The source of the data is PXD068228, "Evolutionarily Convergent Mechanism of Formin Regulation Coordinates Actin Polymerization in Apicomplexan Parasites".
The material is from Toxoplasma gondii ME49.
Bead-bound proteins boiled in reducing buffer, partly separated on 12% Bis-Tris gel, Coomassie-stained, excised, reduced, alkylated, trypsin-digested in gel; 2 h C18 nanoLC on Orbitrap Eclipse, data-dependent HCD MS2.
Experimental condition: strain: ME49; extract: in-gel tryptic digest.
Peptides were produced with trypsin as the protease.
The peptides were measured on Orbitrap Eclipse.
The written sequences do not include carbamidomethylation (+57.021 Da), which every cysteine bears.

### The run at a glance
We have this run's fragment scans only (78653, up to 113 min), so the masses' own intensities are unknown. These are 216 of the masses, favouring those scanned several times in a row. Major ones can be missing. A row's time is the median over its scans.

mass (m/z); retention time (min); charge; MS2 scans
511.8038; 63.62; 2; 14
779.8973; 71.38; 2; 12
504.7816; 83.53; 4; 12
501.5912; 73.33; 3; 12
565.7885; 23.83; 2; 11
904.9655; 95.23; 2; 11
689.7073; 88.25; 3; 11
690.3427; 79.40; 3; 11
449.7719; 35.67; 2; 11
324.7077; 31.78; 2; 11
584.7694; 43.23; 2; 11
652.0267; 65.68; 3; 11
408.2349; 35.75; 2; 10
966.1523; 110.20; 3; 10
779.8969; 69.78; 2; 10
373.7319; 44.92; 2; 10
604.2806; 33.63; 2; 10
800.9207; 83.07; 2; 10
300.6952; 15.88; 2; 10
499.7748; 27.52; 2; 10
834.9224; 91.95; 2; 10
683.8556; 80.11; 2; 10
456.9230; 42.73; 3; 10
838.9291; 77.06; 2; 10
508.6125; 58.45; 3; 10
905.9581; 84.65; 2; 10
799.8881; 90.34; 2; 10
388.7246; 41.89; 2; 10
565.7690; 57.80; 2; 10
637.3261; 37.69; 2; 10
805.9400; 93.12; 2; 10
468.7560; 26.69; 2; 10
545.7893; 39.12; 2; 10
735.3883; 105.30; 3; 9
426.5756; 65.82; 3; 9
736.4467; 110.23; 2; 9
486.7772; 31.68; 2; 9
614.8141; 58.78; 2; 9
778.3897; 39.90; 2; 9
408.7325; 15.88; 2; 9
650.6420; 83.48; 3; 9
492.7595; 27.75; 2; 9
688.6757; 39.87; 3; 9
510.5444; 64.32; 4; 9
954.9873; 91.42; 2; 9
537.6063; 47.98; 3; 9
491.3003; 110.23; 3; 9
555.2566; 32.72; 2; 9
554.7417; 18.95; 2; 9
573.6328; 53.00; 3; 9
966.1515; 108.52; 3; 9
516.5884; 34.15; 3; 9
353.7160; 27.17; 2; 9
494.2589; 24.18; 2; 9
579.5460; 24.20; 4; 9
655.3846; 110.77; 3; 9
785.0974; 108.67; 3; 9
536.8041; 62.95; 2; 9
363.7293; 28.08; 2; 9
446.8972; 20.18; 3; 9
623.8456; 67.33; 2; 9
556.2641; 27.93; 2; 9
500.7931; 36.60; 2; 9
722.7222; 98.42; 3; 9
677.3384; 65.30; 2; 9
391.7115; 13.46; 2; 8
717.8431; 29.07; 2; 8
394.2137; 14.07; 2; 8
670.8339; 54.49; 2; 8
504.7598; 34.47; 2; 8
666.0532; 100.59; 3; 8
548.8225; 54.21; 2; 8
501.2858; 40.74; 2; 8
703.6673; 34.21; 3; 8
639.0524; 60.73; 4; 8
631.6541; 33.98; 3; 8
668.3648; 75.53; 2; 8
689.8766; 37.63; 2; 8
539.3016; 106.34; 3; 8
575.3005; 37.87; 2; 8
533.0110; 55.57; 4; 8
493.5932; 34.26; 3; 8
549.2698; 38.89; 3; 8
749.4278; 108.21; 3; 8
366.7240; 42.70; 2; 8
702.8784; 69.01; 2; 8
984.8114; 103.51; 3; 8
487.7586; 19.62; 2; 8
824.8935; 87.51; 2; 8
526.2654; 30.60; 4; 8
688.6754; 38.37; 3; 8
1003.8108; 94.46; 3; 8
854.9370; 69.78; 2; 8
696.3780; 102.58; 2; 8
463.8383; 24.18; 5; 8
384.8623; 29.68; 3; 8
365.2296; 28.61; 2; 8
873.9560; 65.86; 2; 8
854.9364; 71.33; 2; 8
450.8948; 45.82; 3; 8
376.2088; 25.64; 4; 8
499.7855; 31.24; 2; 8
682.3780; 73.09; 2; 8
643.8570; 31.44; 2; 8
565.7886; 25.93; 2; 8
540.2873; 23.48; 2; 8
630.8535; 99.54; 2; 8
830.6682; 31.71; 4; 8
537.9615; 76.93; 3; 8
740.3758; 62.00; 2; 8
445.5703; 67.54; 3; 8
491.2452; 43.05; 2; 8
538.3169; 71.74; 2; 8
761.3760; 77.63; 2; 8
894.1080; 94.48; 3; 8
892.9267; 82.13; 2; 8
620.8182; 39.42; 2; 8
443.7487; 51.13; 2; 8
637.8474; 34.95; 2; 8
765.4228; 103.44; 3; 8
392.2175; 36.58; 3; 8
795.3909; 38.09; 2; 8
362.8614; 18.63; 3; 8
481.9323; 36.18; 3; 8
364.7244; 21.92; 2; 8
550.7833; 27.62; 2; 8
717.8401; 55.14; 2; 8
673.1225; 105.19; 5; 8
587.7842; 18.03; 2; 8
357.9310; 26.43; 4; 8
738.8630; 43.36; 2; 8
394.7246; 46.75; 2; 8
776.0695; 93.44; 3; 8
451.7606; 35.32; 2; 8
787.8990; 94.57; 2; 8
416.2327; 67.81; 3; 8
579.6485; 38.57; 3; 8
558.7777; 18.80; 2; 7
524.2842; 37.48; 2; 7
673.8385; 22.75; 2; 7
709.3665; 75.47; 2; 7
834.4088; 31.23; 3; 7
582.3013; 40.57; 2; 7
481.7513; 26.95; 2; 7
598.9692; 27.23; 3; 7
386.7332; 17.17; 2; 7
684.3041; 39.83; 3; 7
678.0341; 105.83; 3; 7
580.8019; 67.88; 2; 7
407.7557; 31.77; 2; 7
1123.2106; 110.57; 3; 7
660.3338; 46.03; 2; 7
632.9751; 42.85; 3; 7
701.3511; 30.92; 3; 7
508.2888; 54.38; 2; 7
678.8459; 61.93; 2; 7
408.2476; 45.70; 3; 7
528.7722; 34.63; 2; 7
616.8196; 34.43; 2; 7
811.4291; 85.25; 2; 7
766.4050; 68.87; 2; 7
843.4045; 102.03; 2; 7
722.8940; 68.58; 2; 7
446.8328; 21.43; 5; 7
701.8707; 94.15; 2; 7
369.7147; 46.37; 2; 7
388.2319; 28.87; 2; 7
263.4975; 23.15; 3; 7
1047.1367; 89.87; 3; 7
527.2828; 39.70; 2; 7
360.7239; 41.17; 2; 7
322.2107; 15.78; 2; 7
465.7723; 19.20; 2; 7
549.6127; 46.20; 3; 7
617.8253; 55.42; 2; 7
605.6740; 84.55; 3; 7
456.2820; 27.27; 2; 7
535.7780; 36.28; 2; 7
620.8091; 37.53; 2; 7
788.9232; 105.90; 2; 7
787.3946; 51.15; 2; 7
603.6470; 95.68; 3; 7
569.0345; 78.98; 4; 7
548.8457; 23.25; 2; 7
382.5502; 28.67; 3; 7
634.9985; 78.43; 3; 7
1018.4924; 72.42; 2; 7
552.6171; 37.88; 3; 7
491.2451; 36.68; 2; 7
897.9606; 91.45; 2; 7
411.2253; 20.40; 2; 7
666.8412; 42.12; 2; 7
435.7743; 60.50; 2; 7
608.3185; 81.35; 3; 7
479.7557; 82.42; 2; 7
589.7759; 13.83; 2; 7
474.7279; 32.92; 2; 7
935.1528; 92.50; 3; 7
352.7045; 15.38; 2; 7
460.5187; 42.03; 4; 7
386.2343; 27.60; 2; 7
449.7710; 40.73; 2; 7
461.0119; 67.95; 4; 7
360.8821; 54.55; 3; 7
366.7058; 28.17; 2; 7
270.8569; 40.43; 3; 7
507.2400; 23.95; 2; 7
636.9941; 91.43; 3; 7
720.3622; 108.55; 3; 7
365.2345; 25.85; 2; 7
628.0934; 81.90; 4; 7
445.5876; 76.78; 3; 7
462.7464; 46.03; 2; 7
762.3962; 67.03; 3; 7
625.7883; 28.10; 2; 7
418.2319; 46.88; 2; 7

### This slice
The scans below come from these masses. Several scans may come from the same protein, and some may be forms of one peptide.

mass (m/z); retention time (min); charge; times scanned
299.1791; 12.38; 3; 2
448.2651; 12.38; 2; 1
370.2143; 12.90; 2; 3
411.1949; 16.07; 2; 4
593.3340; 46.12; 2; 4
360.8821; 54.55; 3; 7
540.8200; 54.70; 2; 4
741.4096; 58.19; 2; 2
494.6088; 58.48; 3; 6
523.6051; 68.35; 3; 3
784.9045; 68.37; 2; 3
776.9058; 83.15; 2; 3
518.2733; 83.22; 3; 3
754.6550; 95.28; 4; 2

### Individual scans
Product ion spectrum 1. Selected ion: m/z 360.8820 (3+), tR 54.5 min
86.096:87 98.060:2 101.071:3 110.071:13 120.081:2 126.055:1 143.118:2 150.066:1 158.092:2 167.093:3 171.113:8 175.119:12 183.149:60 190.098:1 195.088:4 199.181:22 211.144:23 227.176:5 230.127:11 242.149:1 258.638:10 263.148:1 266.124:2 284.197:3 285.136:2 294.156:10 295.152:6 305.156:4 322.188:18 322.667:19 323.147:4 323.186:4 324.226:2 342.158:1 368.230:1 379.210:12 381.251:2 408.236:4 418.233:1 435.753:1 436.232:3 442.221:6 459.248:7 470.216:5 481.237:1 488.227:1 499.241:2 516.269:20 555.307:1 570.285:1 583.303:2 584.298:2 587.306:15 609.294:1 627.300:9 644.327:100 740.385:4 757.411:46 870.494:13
Ions assigned:
86.096 imm(L/I)
110.071 imm(H)
120.081 imm(F)
143.118 int LG-CO
158.092 y1-NH3
167.093 int GH-CO
171.113 int LG
175.119 y1
183.149 a2
195.088 int GH
199.181 int LL-CO
211.144 b2
227.176 int LL
230.127 y3²⁺
242.149 int LGA
258.638 y4²⁺
266.124 int AGH
284.197 int LLG
285.136 int HF
294.156 y5²⁺
322.188 y2
322.667 y6²⁺
323.147 int GAGH
323.186 y9³⁺
324.226 b3
342.158 int GHF
379.210 y7²⁺
381.251 int PLLG
435.753 y8²⁺
442.221 y3-NH3
459.248 y3
499.241 y4-NH3
516.269 y4
570.285 y5-NH3
587.306 y5
627.300 y6-NH3
644.327 y6
740.385 y7-NH3
757.411 y7
870.494 y8
Likeliest peptide: LPLLGAGHFR (99%)

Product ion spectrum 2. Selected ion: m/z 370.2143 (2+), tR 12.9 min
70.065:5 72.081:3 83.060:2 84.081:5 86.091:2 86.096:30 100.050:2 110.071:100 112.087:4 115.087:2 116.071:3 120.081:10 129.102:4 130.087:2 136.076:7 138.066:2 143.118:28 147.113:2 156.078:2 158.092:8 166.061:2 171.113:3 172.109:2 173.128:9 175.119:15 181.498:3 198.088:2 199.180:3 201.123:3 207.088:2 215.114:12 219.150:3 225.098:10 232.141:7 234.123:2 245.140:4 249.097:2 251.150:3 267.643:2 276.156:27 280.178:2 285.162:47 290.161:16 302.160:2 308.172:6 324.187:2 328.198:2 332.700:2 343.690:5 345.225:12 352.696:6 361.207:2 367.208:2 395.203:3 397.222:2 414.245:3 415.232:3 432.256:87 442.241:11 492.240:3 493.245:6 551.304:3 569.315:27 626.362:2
Ions assigned:
86.096 imm(L/I)
110.071 imm(H)
112.087 imm(R-NH3)
143.118 a2
158.092 y1-NH3
171.113 b2
173.128 int SI-CO
175.119 y1
201.123 int SI
207.088 int HS-H2O
215.114 y2-NH3
225.098 int HS
232.141 y2
251.150 int LH
276.156 y5-H2O²⁺
280.178 a3
285.162 y5²⁺
290.161 b3-H2O
308.172 b3
328.198 y3-NH3
332.700 y6-H2O²⁺
345.225 y3
361.207 precursor-H2O²⁺
367.208 a4
395.203 b4
414.245 y4-H2O
415.232 y4-NH3
432.256 y4
551.304 y5-H2O
569.315 y5
Likeliest peptide: GLHSIGR (99%)

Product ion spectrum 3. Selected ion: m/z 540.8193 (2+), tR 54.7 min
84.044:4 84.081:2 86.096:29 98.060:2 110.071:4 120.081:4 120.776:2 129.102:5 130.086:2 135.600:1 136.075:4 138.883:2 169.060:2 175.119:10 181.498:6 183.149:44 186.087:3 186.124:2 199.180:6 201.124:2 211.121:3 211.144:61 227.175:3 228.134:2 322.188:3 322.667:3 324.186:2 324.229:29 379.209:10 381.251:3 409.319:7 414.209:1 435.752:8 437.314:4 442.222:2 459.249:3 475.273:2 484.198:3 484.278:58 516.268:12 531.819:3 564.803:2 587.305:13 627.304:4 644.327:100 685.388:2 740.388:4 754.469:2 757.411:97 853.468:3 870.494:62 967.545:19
The same neutral mass as scan 1, at another charge and at about the same time. The peaks in common include scan 1's y4, y5, y6, y6²⁺, y7, y7²⁺, y8 and y8²⁺.
Ions assigned:
86.096 imm(L/I)
110.071 imm(H)
120.081 imm(F)
175.119 y1
183.149 a2
186.087 int GAG
199.180 int LL-CO
211.144 b2
227.175 int LL
322.188 y2
322.667 y6²⁺
324.229 b3
379.209 y7²⁺
381.251 int PLLG
409.319 a4
435.752 y8²⁺
437.314 b4
442.222 y3-NH3
459.249 y3
484.278 y9²⁺
516.268 y4
531.819 precursor-H2O²⁺
587.305 y5
627.304 y6-NH3
644.327 y6
740.388 y7-NH3
757.411 y7
853.468 y8-NH3
870.494 y8
967.545 y9
Likeliest peptide: LPLLGAGHFR (99%)

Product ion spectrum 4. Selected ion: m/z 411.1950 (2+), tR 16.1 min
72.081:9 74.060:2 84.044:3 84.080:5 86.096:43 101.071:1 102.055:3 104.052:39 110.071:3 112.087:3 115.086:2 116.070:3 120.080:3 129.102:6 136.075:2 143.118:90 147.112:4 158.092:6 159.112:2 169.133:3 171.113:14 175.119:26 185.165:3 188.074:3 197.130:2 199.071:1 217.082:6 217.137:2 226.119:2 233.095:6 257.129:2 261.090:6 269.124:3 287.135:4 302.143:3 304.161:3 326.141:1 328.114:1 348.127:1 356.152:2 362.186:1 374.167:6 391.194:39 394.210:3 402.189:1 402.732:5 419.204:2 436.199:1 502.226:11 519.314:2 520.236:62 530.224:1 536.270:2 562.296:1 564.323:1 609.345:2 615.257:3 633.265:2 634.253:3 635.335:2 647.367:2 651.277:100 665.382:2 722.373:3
Ions assigned:
84.044 imm(E-H2O)
86.096 imm(L/I)
102.055 imm(E)
104.052 imm(M)
112.087 imm(R-NH3)
143.118 a2
158.092 y1-NH3
171.113 b2
175.119 y1
199.071 int ES-H2O
217.082 int ES
233.095 int ME-CO
261.090 int ME
287.135 y2-NH3
304.161 y2
326.141 y5²⁺
374.167 y3-NH3
391.194 y3
402.189 precursor-H2O²⁺
502.226 y4-H2O
520.236 y4
633.265 y5-H2O
634.253 y5-NH3
651.277 y5
Likeliest peptide: GLMESER (99%)

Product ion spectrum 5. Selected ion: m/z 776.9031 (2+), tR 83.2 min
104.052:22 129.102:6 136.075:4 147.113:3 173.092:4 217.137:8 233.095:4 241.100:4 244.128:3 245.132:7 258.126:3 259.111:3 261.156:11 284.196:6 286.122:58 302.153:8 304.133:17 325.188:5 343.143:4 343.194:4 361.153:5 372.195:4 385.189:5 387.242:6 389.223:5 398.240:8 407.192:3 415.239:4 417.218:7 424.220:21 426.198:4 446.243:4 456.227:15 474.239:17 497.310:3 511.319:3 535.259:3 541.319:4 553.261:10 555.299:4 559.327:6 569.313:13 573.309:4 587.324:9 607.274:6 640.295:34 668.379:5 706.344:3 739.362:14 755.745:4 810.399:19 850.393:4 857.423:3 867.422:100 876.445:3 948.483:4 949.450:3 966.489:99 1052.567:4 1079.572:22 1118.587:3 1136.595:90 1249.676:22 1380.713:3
Ions assigned:
104.052 imm(M)
129.102 y1-H2O
136.075 imm(Y)
147.113 y1
173.092 b2
217.137 int ML-CO
233.095 int TM
244.128 y2-NH3
245.132 int ML
261.156 y2
284.196 int LGI
286.122 b3-H2O
302.153 int MLG
304.133 b3
389.223 a4
407.192 y3-NH3
415.239 int MLGI
417.218 b4
424.220 y3
446.243 a5
456.227 b5-H2O
474.239 b5
553.261 y4
559.327 a6
569.313 b6-H2O
587.324 b6
640.295 y5
668.379 b7-H2O
739.362 y6
810.399 y7
850.393 y8-NH3
867.422 y8
948.483 y9-H2O
966.489 y9
1079.572 y10
1118.587 y11-H2O
1136.595 y11
1249.676 y12
1380.713 y13
Likeliest peptide: ATMLGIVGAVSEYNK (99%)

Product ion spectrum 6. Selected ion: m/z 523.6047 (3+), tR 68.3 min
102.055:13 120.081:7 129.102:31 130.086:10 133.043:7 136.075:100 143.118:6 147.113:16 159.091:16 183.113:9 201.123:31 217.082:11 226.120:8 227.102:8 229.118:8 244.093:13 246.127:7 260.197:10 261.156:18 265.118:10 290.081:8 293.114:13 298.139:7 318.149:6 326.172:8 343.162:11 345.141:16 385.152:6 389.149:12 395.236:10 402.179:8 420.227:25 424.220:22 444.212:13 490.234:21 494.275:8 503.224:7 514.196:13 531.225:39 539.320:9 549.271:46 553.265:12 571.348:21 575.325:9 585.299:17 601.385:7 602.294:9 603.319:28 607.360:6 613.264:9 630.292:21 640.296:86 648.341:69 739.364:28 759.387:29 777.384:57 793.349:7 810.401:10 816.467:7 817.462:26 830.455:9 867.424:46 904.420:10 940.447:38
Relative to scan 5, the neutral mass is about 16.00 Da heavier. The peaks in common include that scan's y1, y2, y3, y4, y5, y6, y7 and y8. Moved by the same mass: scan 5's b5 to 490.234, b6 to 603.319.
Ions assigned:
102.055 imm(E)
129.102 y1-H2O
130.086 y1-NH3
136.075 imm(Y)
147.113 y1
261.156 y2
318.149 int M(ox)LG
424.220 y3
490.234 b5
539.320 b6-CH4SO
553.265 y4
575.325 a6
603.319 b6
640.296 y5
739.364 y6
810.401 y7
867.424 y8
Likeliest peptide: ATM(ox)LGIVGAVSEYNK (99%)
Looks chimeric with: WTNEVYEVECIK (3+, m/z 523.91): y2 260.197, b3 402.179, y3 420.227, b4 531.225, y4 549.271, b5 630.292, y5 648.341, y6 777.384, b6 793.349, y7 940.447

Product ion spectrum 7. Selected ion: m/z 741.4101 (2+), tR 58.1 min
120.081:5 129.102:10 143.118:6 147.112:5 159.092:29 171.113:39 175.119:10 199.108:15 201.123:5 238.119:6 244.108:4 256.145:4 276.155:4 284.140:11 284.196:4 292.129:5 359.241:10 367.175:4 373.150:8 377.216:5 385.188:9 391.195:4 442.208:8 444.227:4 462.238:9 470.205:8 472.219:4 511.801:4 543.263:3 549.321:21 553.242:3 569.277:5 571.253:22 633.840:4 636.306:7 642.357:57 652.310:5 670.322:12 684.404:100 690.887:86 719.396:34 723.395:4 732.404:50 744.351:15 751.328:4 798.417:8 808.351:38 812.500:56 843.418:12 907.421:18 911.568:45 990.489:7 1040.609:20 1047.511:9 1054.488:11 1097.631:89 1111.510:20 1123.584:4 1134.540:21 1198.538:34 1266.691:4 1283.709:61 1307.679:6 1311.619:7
Ions assigned:
159.092 imm(W)
171.113 a2
175.119 y1
199.108 b2
244.108 int WG
256.145 int PW-CO
284.140 int PW
359.241 y3
367.175 b3-H2O
373.150 int WGE
385.188 b3
391.195 b7-NH3²⁺
442.208 b4
470.205 int PWGE
472.219 int WGEV
511.801 y9-H2O²⁺
549.321 y10²⁺
553.242 b5-H2O
571.253 b5
633.840 y11-NH3²⁺
642.357 y11²⁺
652.310 b6-H2O
670.322 b6
684.404 y6
690.887 y12²⁺
732.404 precursor-H2O²⁺
798.417 b7
812.500 y7
911.568 y8
1040.609 y9
1097.631 y10
1123.584 b10
1266.691 y11-NH3
1283.709 y11
Likeliest peptide: TPWGEVKPVEAIR (99%)

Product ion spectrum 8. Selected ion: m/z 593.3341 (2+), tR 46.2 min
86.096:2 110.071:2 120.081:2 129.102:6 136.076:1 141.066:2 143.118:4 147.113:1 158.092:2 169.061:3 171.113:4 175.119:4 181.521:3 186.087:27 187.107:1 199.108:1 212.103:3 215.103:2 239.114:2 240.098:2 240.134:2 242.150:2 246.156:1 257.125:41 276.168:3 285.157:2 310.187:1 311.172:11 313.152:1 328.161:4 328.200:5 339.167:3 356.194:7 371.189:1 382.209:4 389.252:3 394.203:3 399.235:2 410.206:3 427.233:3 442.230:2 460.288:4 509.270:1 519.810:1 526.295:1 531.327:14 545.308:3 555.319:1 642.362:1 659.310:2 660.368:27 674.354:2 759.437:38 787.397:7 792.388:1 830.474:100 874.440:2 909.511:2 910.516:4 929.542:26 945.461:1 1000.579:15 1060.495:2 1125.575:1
Ions assigned:
86.096 imm(L/I)
143.118 int AV-CO
158.092 a2
169.061 b2-NH3
171.113 int AV
175.119 y1
186.087 b2
239.114 b3-H2O
240.098 b3-NH3
242.150 int AVA
257.125 b3
276.168 y2
285.157 int NAV
328.200 a4
339.167 b4-NH3
356.194 b4
389.252 y3
399.235 a5
410.206 b5-NH3
427.233 b5
460.288 y4
509.270 b6-NH3
526.295 b6
531.327 y5
642.362 y6-H2O
660.368 y6
759.437 y7
830.474 y8
929.542 y9
1000.579 y10
Likeliest peptide: ANAVAVEAAITR (99%)

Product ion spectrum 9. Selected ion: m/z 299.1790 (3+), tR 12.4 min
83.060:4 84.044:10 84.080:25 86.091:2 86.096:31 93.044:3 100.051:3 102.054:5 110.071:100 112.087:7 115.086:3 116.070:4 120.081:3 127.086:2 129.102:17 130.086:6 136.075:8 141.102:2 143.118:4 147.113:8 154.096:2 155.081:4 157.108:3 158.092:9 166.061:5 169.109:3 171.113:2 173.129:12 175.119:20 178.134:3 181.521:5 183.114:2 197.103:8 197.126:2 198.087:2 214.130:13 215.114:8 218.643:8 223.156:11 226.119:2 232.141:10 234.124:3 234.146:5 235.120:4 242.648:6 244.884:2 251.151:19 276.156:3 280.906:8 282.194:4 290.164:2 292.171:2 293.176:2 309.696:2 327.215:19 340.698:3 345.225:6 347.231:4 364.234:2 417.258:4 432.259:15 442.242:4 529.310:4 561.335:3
Compared with scan 2, this peptide measures about 156.10 Da heavier. Recurring here: that scan's y1, y2, y3 and y4. Shifted by that mass: that scan's b2 to 327.215 (b3 here).
Ions assigned:
86.096 imm(L/I)
110.071 imm(H)
112.087 imm(R-NH3)
143.118 int GL-CO
157.108 y1-H2O
158.092 y1-NH3
171.113 int GL
175.119 y1
197.103 b2-NH3
214.130 b2
215.114 y2-NH3
223.156 int LH-CO
232.141 y2
251.151 int LH
276.156 b5²⁺
293.176 precursor-H2O³⁺
327.215 b3
345.225 y3
432.259 y4
Likeliest peptide: RGLHSIGR (99%)

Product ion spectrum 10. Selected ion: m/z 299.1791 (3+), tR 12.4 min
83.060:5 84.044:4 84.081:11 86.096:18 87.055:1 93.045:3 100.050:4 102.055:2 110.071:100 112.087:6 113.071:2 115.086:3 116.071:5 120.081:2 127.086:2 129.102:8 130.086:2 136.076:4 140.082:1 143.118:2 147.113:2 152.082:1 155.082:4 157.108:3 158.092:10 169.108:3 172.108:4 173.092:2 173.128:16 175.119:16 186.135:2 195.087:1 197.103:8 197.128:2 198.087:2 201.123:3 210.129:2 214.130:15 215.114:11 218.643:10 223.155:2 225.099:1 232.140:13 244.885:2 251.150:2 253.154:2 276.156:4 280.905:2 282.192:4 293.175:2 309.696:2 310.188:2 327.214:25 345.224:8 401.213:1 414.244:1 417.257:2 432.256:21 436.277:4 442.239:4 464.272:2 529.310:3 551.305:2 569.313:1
Same precursor as scan 9 and at about the same time. Recurring here: that scan's b2, b3, b5²⁺, y1, y2, y3 and y4.
Ions assigned:
86.096 imm(L/I)
110.071 imm(H)
112.087 imm(R-NH3)
157.108 y1-H2O
158.092 y1-NH3
173.128 int SI-CO
175.119 y1
186.135 a2
197.103 b2-NH3
201.123 int SI
214.130 b2
215.114 y2-NH3
223.155 int LH-CO
225.099 int HS
232.140 y2
251.150 int LH
276.156 b5²⁺
293.175 precursor-H2O³⁺
310.188 b3-NH3
327.214 b3
345.224 y3
414.244 y4-H2O
432.256 y4
436.277 a4
464.272 b4
551.305 b5
569.313 y5
Likeliest peptide: RGLHSIGR (99%)

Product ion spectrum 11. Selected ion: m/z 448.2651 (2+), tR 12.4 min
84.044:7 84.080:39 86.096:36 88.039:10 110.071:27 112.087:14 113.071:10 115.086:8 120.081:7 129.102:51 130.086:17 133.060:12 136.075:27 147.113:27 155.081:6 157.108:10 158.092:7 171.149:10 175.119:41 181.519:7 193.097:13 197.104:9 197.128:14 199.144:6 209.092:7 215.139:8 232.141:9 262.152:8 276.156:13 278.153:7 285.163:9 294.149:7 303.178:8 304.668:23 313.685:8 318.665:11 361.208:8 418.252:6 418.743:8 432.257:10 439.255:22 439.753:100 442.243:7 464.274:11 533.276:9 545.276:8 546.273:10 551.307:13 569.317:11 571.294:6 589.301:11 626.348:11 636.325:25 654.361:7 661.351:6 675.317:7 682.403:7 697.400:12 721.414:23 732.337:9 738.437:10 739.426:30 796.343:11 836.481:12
The same neutral mass as scan 10, in a different charge state and at about the same time. Recurring here: that scan's b4, b5, b5²⁺, y1, y2, y4 and y5.
Ions assigned:
86.096 imm(L/I)
110.071 imm(H)
112.087 imm(R-NH3)
157.108 y1-H2O
158.092 y1-NH3
175.119 y1
197.104 b2-NH3
232.141 y2
276.156 b5²⁺
285.163 y5²⁺
361.208 b7²⁺
432.257 y4
439.753 precursor-NH3²⁺
464.274 b4
551.307 b5
569.317 y5
682.403 y6
721.414 b7
739.426 y7
Likeliest peptide: RGLHSIGR (99%)

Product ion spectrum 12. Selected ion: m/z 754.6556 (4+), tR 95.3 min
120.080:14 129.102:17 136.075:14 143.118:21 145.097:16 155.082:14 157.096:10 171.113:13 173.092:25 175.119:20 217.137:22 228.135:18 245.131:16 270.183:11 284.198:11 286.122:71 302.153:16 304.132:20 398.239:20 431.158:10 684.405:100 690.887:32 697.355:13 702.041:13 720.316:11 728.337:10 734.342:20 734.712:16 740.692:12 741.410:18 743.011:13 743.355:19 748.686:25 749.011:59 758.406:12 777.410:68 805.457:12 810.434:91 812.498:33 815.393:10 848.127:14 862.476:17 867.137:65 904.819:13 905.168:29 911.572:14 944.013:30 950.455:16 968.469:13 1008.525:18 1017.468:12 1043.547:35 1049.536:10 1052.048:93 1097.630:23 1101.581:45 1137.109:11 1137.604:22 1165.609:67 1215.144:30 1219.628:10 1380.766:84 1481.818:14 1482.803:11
Against scan 7, this peptide measures about 1533.79 Da heavier. The peaks in common include that scan's y1, y6, y7, y8, y10 and y12²⁺.
Ions assigned:
129.102 int VG-CO
136.075 imm(Y)
143.118 int LG-CO
145.097 a2
155.082 b2-H2O
157.096 int VG
171.113 int LG
173.092 b2
175.119 y1
217.137 int ML-CO
228.135 int VGA
245.131 int ML
270.183 int GIV
284.198 int LGI
286.122 b3-H2O
302.153 int MLG
304.132 b3
398.239 y7-NH3²⁺
684.405 y6
690.887 y12²⁺
741.410 y13²⁺
758.406 y20³⁺
777.410 y21³⁺
805.457 y14²⁺
810.434 b23³⁺
812.498 y7
848.127 y23³⁺
862.476 y15²⁺
867.137 y24³⁺
904.819 y25³⁺
911.572 y8
944.013 y16²⁺
1008.525 y17²⁺
1043.547 y18-NH3²⁺
1052.048 y18²⁺
1097.630 y10
1101.581 y19²⁺
1137.109 y20²⁺
1137.604 y20²⁺ 13C
1165.609 y21²⁺
1215.144 b23²⁺
1380.766 y12
1481.818 y13
Likeliest peptide: ATMLGIVGAVSEYNKTPWGEVKPVEAIR (99%)

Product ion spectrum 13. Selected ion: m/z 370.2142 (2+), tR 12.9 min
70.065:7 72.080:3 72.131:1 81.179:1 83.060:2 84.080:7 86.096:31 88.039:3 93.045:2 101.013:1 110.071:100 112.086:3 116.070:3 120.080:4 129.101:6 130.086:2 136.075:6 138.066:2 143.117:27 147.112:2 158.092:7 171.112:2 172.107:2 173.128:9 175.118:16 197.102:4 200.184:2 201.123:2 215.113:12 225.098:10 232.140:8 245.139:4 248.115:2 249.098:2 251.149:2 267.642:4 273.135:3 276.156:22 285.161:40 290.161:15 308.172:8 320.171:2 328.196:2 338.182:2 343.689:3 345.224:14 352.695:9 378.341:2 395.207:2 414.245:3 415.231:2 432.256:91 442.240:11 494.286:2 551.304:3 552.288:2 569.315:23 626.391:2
The same precursor as scan 2 and at about the same time. The peaks in common include scan 2's b3, b4, y1, y2, y3, y4, y5 and y5²⁺.
Ions assigned:
86.096 imm(L/I)
110.071 imm(H)
112.086 imm(R-NH3)
143.117 a2
158.092 y1-NH3
171.112 b2
173.128 int SI-CO
175.118 y1
197.102 int HS-CO
201.123 int SI
215.113 y2-NH3
225.098 int HS
232.140 y2
251.149 int LH
276.156 y5-H2O²⁺
285.161 y5²⁺
290.161 b3-H2O
308.172 b3
320.171 int LHS-H2O
328.196 y3-NH3
338.182 int LHS
345.224 y3
395.207 b4
414.245 y4-H2O
415.231 y4-NH3
432.256 y4
551.304 y5-H2O
552.288 y5-NH3
569.315 y5
Likeliest peptide: GLHSIGR (99%)

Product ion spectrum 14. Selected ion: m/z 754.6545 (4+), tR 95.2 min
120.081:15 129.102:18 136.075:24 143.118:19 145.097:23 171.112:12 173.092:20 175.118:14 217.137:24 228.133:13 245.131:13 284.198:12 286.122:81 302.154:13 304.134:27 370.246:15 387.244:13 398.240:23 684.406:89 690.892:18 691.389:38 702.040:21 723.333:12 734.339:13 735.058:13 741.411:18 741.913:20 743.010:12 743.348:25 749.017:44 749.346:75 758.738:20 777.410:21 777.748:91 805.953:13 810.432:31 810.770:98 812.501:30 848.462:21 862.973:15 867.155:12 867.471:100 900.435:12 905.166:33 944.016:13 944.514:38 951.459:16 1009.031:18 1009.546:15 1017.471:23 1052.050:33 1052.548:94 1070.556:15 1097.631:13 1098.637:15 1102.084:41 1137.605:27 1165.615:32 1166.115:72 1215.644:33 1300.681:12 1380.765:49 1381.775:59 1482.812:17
The same precursor as scan 12 and at about the same time. The peaks in common include scan 12's y10, y12, y12²⁺, y13²⁺, y16²⁺, y18²⁺, y21²⁺ and y21³⁺.
Ions assigned:
136.075 imm(Y)
145.097 a2
173.092 b2
175.118 y1
228.133 int VGA
284.198 int LGI
286.122 b3-H2O
302.154 int MLG
304.134 b3
398.240 y7-NH3²⁺
684.406 y6
690.892 y12²⁺
741.411 y13²⁺
741.913 y13²⁺ 13C
777.410 y21³⁺
810.432 b23³⁺
812.501 y7
944.016 y16²⁺
1052.050 y18²⁺
1097.631 y10
1098.637 y10 13C
1165.615 y21²⁺
1166.115 y21²⁺ 13C
1380.765 y12
1381.775 y12 13C
Likeliest peptide: ATMLGIVGAVSEYNKTPWGEVKPVEAIR (90%)

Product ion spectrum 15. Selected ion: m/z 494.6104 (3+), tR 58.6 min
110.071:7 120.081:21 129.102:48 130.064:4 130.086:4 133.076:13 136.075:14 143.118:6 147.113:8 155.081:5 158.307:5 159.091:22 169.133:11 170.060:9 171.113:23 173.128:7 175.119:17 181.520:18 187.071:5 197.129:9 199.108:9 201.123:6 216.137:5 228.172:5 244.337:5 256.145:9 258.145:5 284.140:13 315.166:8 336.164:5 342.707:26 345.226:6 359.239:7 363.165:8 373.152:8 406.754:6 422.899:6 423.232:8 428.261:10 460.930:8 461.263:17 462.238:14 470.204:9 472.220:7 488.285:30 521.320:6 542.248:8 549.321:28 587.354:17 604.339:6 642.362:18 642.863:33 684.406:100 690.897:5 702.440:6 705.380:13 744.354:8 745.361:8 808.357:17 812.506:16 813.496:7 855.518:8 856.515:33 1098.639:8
The same neutral mass as scan 7, in a different charge state. Recurring here: that scan's b2, y1, y3, y6, y7, y10²⁺ and y11²⁺.
Ions assigned:
159.091 imm(W)
171.113 a2
175.119 y1
199.108 b2
342.707 y6²⁺
359.239 y3
373.152 int WGE
406.754 y7²⁺
460.930 y12³⁺
470.204 int PWGE
472.220 int WGEV
488.285 y4
549.321 y10²⁺
587.354 y5
642.362 y11²⁺
684.406 y6
812.506 y7
Likeliest peptide: TPWGEVKPVEAIR (99%)

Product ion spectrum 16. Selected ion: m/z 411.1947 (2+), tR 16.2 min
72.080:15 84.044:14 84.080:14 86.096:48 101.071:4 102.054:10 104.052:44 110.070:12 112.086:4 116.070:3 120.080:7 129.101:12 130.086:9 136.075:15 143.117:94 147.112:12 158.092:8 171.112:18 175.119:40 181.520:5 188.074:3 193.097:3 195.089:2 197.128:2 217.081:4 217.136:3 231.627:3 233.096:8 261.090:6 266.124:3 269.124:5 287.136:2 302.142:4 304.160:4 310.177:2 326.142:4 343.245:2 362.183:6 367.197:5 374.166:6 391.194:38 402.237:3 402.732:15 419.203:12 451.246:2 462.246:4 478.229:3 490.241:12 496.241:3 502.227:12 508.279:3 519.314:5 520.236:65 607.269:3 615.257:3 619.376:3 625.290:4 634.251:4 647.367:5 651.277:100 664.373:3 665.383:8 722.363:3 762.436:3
The same precursor as scan 4 and at about the same time. Recurring here: that scan's b2, y1, y2, y3, y4, y5 and y5²⁺.
Ions assigned:
84.044 imm(E-H2O)
86.096 imm(L/I)
102.054 imm(E)
104.052 imm(M)
112.086 imm(R-NH3)
143.117 a2
158.092 y1-NH3
171.112 b2
175.119 y1
217.081 int ES
233.096 int ME-CO
261.090 int ME
287.136 y2-NH3
304.160 y2
326.142 y5²⁺
374.166 y3-NH3
391.194 y3
502.227 y4-H2O
520.236 y4
634.251 y5-NH3
651.277 y5
Likeliest peptide: GLMESER (99%)

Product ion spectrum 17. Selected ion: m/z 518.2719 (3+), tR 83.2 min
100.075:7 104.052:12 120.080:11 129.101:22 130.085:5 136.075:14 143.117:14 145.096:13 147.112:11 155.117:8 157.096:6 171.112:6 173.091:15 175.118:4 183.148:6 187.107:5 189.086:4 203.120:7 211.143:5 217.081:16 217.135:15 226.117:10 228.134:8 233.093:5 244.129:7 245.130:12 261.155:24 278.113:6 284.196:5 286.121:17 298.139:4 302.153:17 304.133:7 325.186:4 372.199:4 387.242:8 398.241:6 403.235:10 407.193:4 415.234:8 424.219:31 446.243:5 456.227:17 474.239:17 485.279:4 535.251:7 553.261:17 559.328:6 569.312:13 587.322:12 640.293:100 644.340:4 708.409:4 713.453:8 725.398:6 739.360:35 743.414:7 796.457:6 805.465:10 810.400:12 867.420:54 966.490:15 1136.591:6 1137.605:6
Same neutral mass as scan 5, in a different charge state and at about the same time. The peaks in common include scan 5's y3, y4, y5, y6, y7, y8, y9 and y11.
Ions assigned:
104.052 imm(M)
129.101 y1-H2O
130.085 y1-NH3
136.075 imm(Y)
143.117 int LG-CO
145.096 a2
147.112 y1
157.096 int VG
171.112 int LG
173.091 b2
187.107 int VS
189.086 int SE-CO
217.081 int SE
217.135 int ML-CO
228.134 int VGA
233.093 int TM
244.129 y2-NH3
245.130 int ML
261.155 y2
278.113 int YN
284.196 int LGI
286.121 b3-H2O
302.153 int MLG
304.133 b3
407.193 y3-NH3
415.234 int MLGI
424.219 y3
446.243 a5
456.227 b5-H2O
474.239 b5
535.251 y4-H2O
553.261 y4
559.328 a6
569.312 b6-H2O
587.322 b6
640.293 y5
725.398 b8-H2O
739.360 y6
743.414 b8
810.400 y7
867.420 y8
966.490 y9
1136.591 y11
Likeliest peptide: ATMLGIVGAVSEYNK (99%)

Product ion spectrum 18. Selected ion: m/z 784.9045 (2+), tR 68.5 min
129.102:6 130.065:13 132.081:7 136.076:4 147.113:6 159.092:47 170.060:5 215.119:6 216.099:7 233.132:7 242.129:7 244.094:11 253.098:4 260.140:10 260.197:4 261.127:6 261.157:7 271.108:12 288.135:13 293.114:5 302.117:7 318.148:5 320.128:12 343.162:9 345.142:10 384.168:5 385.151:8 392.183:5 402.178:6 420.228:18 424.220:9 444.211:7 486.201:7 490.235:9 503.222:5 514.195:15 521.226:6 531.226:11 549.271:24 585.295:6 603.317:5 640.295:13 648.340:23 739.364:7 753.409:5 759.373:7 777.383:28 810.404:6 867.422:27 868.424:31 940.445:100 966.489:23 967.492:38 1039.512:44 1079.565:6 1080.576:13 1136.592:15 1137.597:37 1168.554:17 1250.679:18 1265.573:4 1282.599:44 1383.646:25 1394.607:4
The same neutral mass as scan 6, in a different charge state and at about the same time. The peaks in common include that scan's b6, y1, y2, y3, y5, y6, y7 and y8.
Ions assigned:
129.102 y1-H2O
136.076 imm(Y)
147.113 y1
261.157 y2
302.117 b3-H2O
320.128 b3
424.220 y3
490.235 b5
603.317 b6
640.295 y5
739.364 y6
810.404 y7
867.422 y8
966.489 y9
1079.565 y10
1136.592 y11
Likeliest peptide: ATM(ox)LGIVGAVSEYNK (99%)
Looks chimeric with: WTNEVYEVECIK (2+, m/z 785.37): y2 260.197, b2 288.135, b3 402.178, y3 420.228, y4 549.271, y5 648.340, y6 777.383, y7 940.445, y8 1039.512, y9 1168.554, y10 1282.599, y11 1383.646

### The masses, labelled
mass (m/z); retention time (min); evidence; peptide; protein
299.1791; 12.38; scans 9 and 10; RGLHSIGR; MAF1a1
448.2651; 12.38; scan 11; RGLHSIGR; MAF1a1
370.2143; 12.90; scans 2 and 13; GLHSIGR; MAF1a1
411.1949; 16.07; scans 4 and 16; GLMESER; MAF1a1
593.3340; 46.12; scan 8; ANAVAVEAAITR; MAF1a1
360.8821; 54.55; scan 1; LPLLGAGHFR; MAF1a1
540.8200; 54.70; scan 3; LPLLGAGHFR; MAF1a1
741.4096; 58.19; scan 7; TPWGEVKPVEAIR; MAF1a1
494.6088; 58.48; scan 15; TPWGEVKPVEAIR; MAF1a1
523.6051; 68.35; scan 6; ATM(ox)LGIVGAVSEYNK; MAF1a1
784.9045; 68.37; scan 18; ATM(ox)LGIVGAVSEYNK; MAF1a1
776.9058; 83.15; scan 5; ATMLGIVGAVSEYNK; MAF1a1
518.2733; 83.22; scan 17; ATMLGIVGAVSEYNK; MAF1a1
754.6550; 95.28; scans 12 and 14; ATMLGIVGAVSEYNKTPWGEVKPVEAIR; MAF1a1

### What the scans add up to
- Scans 1, 2, 3, 4, 5, 6, 7, 8, 9, 10, 11, 12, 13, 14, 15, 16, 17 and 18: 8 peptides of Mitochondrial association factor 1 form a1 (MAF1a1, S8GJB7). These scans cover residues 342-379, 382-401 and 421-427 of its 435 residues.